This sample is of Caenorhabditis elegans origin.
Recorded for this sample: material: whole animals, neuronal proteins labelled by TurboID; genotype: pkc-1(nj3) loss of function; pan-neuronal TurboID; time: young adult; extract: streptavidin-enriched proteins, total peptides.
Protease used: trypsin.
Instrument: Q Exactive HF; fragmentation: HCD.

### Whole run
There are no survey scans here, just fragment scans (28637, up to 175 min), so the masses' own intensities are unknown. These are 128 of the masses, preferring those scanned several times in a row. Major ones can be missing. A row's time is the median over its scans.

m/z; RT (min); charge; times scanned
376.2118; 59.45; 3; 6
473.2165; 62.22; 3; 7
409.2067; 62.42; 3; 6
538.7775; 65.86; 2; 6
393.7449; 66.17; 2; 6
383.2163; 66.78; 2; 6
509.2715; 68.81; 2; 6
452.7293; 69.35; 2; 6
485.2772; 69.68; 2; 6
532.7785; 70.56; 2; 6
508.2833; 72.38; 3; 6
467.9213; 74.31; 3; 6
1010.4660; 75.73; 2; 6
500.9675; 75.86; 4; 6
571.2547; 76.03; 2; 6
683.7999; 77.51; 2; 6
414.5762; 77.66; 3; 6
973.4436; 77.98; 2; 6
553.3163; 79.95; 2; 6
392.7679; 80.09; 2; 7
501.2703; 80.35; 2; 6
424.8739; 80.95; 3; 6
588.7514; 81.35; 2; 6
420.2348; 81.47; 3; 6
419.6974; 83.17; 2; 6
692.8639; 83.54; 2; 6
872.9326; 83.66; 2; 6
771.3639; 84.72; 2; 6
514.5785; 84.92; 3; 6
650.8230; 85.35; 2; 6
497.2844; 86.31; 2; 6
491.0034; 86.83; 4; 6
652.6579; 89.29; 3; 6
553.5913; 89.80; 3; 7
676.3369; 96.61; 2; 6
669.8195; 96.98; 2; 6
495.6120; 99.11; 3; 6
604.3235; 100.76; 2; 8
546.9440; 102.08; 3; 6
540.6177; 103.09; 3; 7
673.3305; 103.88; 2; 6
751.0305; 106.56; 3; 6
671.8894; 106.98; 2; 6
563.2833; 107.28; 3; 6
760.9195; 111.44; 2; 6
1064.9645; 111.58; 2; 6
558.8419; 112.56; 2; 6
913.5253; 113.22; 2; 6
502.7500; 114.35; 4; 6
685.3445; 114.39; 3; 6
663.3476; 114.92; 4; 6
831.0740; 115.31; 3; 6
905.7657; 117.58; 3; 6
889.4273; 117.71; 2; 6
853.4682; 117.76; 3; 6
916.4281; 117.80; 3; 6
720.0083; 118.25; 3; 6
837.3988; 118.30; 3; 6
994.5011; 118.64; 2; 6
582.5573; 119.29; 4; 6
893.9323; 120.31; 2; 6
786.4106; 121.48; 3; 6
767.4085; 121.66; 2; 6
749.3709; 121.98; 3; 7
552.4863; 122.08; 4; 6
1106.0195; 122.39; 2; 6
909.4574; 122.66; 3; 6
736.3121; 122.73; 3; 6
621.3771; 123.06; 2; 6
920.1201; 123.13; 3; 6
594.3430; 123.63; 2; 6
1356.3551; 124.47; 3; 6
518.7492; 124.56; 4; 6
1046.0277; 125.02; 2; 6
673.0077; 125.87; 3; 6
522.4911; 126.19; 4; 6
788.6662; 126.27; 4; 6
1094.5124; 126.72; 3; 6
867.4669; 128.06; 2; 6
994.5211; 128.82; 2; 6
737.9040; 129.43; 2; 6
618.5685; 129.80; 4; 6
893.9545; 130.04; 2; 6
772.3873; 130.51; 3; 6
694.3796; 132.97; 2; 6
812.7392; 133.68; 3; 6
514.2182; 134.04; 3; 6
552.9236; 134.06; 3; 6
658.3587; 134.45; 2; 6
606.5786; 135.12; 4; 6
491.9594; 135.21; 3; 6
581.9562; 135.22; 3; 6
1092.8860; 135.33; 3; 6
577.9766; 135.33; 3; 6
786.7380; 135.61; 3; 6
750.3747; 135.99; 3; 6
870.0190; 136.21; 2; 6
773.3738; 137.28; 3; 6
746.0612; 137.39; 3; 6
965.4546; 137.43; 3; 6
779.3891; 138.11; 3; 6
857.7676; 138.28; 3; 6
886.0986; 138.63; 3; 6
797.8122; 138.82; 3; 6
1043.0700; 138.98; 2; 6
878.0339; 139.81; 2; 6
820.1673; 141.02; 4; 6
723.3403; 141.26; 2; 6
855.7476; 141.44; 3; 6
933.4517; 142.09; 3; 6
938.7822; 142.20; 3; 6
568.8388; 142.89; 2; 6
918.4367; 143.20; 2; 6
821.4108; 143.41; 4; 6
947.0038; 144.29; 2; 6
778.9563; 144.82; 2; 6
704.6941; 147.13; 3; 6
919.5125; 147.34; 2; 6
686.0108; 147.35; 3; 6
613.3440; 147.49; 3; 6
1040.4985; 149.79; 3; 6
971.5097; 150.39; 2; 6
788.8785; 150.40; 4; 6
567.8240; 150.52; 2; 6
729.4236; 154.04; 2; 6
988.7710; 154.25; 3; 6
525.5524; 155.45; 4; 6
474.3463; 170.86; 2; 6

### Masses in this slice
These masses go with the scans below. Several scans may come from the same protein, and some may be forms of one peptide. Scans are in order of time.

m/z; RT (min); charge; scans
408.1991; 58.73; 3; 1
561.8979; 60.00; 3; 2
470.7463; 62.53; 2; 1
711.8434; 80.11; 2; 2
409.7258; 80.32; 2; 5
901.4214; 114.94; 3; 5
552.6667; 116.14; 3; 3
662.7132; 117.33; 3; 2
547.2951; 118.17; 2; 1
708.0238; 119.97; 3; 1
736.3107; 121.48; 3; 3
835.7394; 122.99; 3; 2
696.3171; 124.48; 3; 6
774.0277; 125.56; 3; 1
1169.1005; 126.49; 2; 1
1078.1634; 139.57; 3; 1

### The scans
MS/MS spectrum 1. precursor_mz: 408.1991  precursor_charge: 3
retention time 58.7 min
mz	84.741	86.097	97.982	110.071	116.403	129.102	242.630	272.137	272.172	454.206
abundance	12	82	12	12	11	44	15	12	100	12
Suggested sequence: THQSLDGPDPR (fairly confident, 90%)
Annotation: imm(L/I) 86.097 | imm(H) 110.071 | y4++ 242.630 | y2 272.172 | b4 454.206

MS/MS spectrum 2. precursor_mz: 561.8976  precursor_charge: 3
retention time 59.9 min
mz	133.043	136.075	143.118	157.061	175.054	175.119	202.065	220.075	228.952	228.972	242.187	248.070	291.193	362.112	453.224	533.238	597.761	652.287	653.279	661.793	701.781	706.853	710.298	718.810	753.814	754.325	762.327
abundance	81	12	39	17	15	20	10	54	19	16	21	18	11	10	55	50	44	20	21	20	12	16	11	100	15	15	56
Suggested sequence: C(cam)SNQEC(cam)PRPGC(cam)YR (confident, 99%)
Annotation: a1 133.043 | imm(Y) 136.075 | y1 175.119 | a2 220.075 | b2 248.070 | b3 362.112 | y7++ 453.224 | y8++ 533.238 | y9++ 597.761 | y5 652.287 | y10-NH3++ 653.279 | y10++ 661.793 | y11-NH3++ 710.298 | y11++ 718.810 | y12-NH3++ 753.814 | y12++ 762.327

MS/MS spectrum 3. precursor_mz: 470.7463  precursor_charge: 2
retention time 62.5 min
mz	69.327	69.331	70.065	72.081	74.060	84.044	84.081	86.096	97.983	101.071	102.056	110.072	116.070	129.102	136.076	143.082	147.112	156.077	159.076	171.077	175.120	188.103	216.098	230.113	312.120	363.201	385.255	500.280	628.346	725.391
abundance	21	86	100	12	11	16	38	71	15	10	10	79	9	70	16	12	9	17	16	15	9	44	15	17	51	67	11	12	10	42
Suggested sequence: NTPQDLPR (confident, 99%)
Annotation: imm(P) 70.065 | imm(T) 74.060 | imm(Q-NH3) 84.044 | imm(L/I) 86.096 | imm(Q) 101.071 | y1 175.120 | a2 188.103 | b2 216.098 | y6++ 363.201 | y3 385.255 | y4 500.280 | y5 628.346 | y6 725.391

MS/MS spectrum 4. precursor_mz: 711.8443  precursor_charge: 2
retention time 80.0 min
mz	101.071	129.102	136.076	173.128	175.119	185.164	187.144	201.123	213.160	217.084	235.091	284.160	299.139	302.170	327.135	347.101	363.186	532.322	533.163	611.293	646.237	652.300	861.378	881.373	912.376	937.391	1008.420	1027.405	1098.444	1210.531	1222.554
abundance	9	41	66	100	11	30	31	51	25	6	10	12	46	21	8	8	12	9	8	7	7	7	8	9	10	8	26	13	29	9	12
Suggested sequence: TVTIADC(cam)GELKSE (confident, 99%)
Annotation: a2 173.128 | b2 201.123 | y2-H2O 217.084 | y2 235.091 | b3-H2O 284.160 | b3 302.170 | int. ADC(cam) 347.101 | y3 363.186 | y8 937.391 | y9 1008.420 | y11 1222.554

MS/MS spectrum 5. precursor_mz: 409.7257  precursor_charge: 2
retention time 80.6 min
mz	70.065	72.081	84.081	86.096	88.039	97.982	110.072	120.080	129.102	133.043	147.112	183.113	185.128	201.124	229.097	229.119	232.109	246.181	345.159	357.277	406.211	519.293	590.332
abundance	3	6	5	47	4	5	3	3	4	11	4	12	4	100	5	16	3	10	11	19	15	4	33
Suggested sequence: DLAIC(cam)VK (confident, 99%)
Annotation: imm(V) 72.081 | imm(K-NH3) 84.081 | imm(L/I) 86.096 | a1 88.039 | y1-H2O 129.102 | imm(C(cam)) 133.043 | y1 147.112 | int. LA 185.128 | a2 201.124 | b2 229.119 | y2 246.181 | int. AIC(cam) 345.159 | y3 406.211 | y4 519.293 | y5 590.332

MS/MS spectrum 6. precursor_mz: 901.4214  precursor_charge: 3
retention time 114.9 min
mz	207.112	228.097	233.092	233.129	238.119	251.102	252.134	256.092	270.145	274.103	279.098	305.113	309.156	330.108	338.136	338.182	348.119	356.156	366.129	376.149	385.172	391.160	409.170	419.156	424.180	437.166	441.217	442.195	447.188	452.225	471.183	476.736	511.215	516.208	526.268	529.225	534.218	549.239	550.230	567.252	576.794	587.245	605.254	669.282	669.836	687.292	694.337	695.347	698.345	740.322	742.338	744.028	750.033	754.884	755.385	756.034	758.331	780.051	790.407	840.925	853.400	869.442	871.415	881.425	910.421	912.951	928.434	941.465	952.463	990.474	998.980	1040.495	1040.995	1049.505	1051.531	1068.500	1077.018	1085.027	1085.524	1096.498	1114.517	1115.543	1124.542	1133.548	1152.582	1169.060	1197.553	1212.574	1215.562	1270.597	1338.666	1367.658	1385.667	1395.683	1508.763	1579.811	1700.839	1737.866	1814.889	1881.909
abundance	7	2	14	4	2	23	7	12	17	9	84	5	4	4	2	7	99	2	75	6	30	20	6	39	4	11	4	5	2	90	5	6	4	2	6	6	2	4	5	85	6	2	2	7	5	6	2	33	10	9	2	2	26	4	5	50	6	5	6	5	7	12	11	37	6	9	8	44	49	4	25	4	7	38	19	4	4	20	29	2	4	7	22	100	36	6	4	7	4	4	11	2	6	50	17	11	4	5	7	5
Suggested sequence: none found

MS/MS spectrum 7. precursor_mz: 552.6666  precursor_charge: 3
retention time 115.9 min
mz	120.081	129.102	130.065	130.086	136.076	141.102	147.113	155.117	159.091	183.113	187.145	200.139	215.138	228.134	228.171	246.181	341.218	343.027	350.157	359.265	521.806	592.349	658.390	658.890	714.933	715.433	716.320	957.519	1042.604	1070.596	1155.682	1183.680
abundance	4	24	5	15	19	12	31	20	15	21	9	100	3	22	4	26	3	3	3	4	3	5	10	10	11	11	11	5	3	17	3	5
Suggested sequence: NILGGTVFREPIIVK (fairly confident, 90%)
Annotation: imm(F) 120.081 | y1-H2O 129.102 | y1-NH3 130.086 | y1 147.113 | a2 200.139 | b2 228.134 | y2-H2O 228.171 | y2 246.181 | b3 341.218 | y3 359.265 | y12++ 658.390 | y12++ M+1 658.890 | y13++ 714.933 | y13++ M+1 715.433

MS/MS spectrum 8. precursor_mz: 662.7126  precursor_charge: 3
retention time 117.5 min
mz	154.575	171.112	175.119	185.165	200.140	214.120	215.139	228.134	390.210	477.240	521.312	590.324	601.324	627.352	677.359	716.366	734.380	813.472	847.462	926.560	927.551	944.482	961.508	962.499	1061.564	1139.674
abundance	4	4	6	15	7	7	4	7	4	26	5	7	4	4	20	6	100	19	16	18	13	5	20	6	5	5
Suggested sequence: LVKEETLLVNIGSLSTGGR (confident, 99%)
Annotation: int. IG 171.112 | y1 175.119 | a2 185.165 | int. NI-CO 200.140 | int. VN 214.120 | int. TL 215.139 | int. NI 228.134 | y4 390.210 | y5 477.240 | y6 590.324 | y7 677.359 | y8-H2O 716.366 | y8 734.380 | b7 813.472 | y9 847.462 | b8 926.560 | y10-NH3 944.482 | y10 961.508 | b10 1139.674

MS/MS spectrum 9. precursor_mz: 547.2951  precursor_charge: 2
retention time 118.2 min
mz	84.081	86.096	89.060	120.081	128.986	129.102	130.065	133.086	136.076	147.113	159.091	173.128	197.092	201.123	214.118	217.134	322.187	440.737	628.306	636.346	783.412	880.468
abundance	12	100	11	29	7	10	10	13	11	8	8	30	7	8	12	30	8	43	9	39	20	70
Suggested sequence: VNPFNSIFR (fairly confident, 95%)
Annotation: imm(L/I) 86.096 | imm(F) 120.081 | int. SI-CO 173.128 | b2-NH3 197.092 | int. SI 201.123 | b2 214.118 | y2 322.187 | y7++ 440.737 | y5 636.346 | y6 783.412 | y7 880.468

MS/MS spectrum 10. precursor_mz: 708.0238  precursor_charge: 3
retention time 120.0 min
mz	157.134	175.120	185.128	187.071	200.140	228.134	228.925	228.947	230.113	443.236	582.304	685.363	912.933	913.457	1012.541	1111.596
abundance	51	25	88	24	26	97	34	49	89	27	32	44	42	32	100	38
Suggested sequence: ALLNMEDSHVVEVLENPGR (fairly confident, 90%)
Annotation: a2 157.134 | y1 175.120 | b2 185.128 | int. LN-CO 200.140 | int. LN 228.134 | y4 443.236 | y6 685.363 | y16++ 912.933 | y9 1012.541

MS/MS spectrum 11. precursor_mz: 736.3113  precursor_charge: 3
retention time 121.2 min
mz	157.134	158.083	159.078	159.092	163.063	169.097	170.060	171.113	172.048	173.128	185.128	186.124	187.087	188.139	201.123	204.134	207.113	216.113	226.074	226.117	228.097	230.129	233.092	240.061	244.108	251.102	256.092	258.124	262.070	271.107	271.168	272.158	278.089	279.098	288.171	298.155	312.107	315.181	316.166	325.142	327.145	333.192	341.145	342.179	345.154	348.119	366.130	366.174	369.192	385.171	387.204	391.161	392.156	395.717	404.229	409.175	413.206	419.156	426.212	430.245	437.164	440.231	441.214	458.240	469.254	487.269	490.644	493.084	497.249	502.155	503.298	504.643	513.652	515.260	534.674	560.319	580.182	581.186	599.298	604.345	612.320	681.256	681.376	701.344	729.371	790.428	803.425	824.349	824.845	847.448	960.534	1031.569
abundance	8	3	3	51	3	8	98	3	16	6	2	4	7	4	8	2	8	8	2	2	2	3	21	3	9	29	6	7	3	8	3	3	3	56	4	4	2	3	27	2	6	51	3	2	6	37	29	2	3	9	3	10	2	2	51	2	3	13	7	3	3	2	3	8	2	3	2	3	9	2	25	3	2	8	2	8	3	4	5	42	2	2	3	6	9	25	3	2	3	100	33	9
Suggested sequence: none found

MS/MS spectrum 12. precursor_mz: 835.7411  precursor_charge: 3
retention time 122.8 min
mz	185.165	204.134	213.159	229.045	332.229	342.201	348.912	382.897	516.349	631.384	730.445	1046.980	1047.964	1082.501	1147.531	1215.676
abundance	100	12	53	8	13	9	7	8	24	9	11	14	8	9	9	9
Suggested sequence: VLEAGGLDC(cam)DMENANSVVDALKGK (fairly confident, 90%)
Annotation: a2 185.165 | y2 204.134 | b2 213.159 | y3 332.229 | b3 342.201 | y5 516.349 | y7 730.445 | y20++ 1046.980 | y21++ 1082.501 | y12 1215.676

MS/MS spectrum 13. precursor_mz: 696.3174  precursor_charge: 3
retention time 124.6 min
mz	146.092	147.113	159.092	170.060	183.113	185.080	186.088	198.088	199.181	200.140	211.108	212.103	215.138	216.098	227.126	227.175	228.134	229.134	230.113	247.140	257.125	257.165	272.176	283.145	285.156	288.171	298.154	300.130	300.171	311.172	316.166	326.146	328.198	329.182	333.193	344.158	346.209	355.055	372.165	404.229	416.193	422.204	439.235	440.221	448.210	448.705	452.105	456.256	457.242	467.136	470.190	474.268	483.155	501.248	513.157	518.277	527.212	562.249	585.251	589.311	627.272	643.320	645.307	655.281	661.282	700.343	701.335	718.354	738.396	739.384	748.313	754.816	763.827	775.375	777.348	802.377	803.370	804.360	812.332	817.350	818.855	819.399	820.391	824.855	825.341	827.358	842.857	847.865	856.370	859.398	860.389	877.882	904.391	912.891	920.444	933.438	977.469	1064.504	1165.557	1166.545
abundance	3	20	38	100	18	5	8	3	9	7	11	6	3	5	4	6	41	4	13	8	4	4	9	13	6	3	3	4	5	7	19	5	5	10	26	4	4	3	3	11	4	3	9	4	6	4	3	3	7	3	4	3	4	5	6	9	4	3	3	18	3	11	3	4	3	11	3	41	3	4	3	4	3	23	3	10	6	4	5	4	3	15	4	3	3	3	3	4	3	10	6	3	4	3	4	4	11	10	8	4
Suggested sequence: no peptide assigned

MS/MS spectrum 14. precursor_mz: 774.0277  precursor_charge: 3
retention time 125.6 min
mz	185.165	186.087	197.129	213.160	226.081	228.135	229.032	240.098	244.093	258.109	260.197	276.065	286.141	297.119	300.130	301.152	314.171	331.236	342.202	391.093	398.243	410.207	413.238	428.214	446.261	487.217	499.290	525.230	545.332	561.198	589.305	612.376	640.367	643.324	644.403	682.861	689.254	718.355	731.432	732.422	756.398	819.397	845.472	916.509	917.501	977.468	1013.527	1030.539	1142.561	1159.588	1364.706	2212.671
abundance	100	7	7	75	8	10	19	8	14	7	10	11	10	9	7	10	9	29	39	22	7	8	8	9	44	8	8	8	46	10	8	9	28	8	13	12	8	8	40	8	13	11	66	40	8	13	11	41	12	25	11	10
Against scan 12, this peptide measures about 185.14 Da lighter. Recurring here: scan 12's b2 and b3. Shifted by that mass: that scan's y12 to 1030.539 (y10 here).
Suggested sequence: VLEAGGLDC(cam)DMENANSVVDALK (confident, 99%)
Annotation: a2 185.165 | int. NA 186.087 | b2 213.160 | int. EN-H2O 226.081 | int. GGL 228.135 | int. EAG-H2O 240.098 | int. EN 244.093 | int. EAG 258.109 | y2 260.197 | int. DC(cam) 276.065 | int. GLD 286.141 | int. NAN 300.130 | int. NSV 301.152 | int. LEA 314.171 | y3 331.236 | b3 342.202 | int. DC(cam)D 391.093 | b4 413.238 | y4 446.261 | y5 545.332 | a7 612.376 | b7 640.367 | y6 644.403 | y7 731.432 | y8 845.472 | y9 916.509 | y10-NH3 1013.527 | y10 1030.539 | y11-NH3 1142.561 | y11 1159.588

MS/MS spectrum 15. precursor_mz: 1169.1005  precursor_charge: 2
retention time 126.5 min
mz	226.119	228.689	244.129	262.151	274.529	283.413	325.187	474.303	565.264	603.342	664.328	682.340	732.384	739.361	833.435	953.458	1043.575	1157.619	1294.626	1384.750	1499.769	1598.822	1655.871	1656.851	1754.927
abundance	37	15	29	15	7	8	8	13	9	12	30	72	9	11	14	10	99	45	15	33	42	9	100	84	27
Suggested sequence: (pyro)-QDLDKVGVDNLNPLTEEVISR (confident, 99%)
Annotation: int. DK 244.129 | y2 262.151 | int. LNP 325.187 | y4 474.303 | b5-H2O 565.264 | y5 603.342 | b6-H2O 664.328 | b6 682.340 | y6 732.384 | b7 739.361 | y7 833.435 | b9 953.458 | y9 1043.575 | y10 1157.619 | b12 1294.626 | y12 1384.750 | y13 1499.769 | y14 1598.822 | y15 1655.871 | y16 1754.927

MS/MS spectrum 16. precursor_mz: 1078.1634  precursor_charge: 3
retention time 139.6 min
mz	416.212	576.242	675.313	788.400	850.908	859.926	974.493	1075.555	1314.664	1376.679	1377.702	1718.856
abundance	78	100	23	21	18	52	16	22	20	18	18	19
Suggested sequence: NYDGDVQSDSVAQGYGSLGLMTSVLVC(cam)PDGK (tentative, 60%); alternatively something unlisted (tentative, 40%)
Annotation: y4 416.212 | y5 576.242 | y6 675.313 | y7 788.400 | y9 974.493 | y10 1075.555 | y13 1376.679

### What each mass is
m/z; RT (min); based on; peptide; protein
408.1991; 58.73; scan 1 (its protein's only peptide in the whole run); THQSLDGPDPR; nep-17 (rests on one peptide)
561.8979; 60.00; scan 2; C(cam)SNQEC(cam)PRPGC(cam)YR; eif-2gamma
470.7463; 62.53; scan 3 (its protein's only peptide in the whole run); NTPQDLPR; Uncharacterized protein (Q21182) (rests on one peptide)
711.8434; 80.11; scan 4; TVTIADC(cam)GELKSE; cyn-1
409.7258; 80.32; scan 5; DLAIC(cam)VK; idh-1
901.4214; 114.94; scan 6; not assigned; -
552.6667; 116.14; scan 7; NILGGTVFREPIIVK; idh-1
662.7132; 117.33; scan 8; LVKEETLLVNIGSLSTGGR; eif-2gamma
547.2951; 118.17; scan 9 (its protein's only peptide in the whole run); VNPFNSIFR; col-10 (rests on one peptide)
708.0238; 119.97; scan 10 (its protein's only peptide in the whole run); ALLNMEDSHVVEVLENPGR; snt-4 (rests on one peptide)
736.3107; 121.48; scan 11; not assigned; -
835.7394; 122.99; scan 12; VLEAGGLDC(cam)DMENANSVVDALKGK; rplp-2.1
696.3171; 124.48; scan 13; not assigned; -
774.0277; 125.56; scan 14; VLEAGGLDC(cam)DMENANSVVDALK; rplp-2.1
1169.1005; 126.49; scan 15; (pyro)-QDLDKVGVDNLNPLTEEVISR; eif-2gamma
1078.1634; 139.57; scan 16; NYDGDVQSDSVAQGYGSLGLMTSVLVC(cam)PDGK (uncertain); idh-1, if the peptide is right

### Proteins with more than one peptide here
- Scans 2, 8 and 15: 3 peptides of protein-synthesizing GTPase (eif-2gamma, Q95XR0). These scans cover residues 17-37, 90-102 and 397-415 of its 469 residues.
- Scans 5 and 7: 2 peptides of Isocitrate dehydrogenase [NADP] (idh-1, H9G2T4). These scans cover residues 125-139 and 397-403 of its 435 residues. Scan 16 may belong here too.
- Scans 12 and 14: 2 peptides of Large ribosomal subunit protein P2 (rplp-2.1, O01504). These scans cover residues 26-49 of its 107 residues.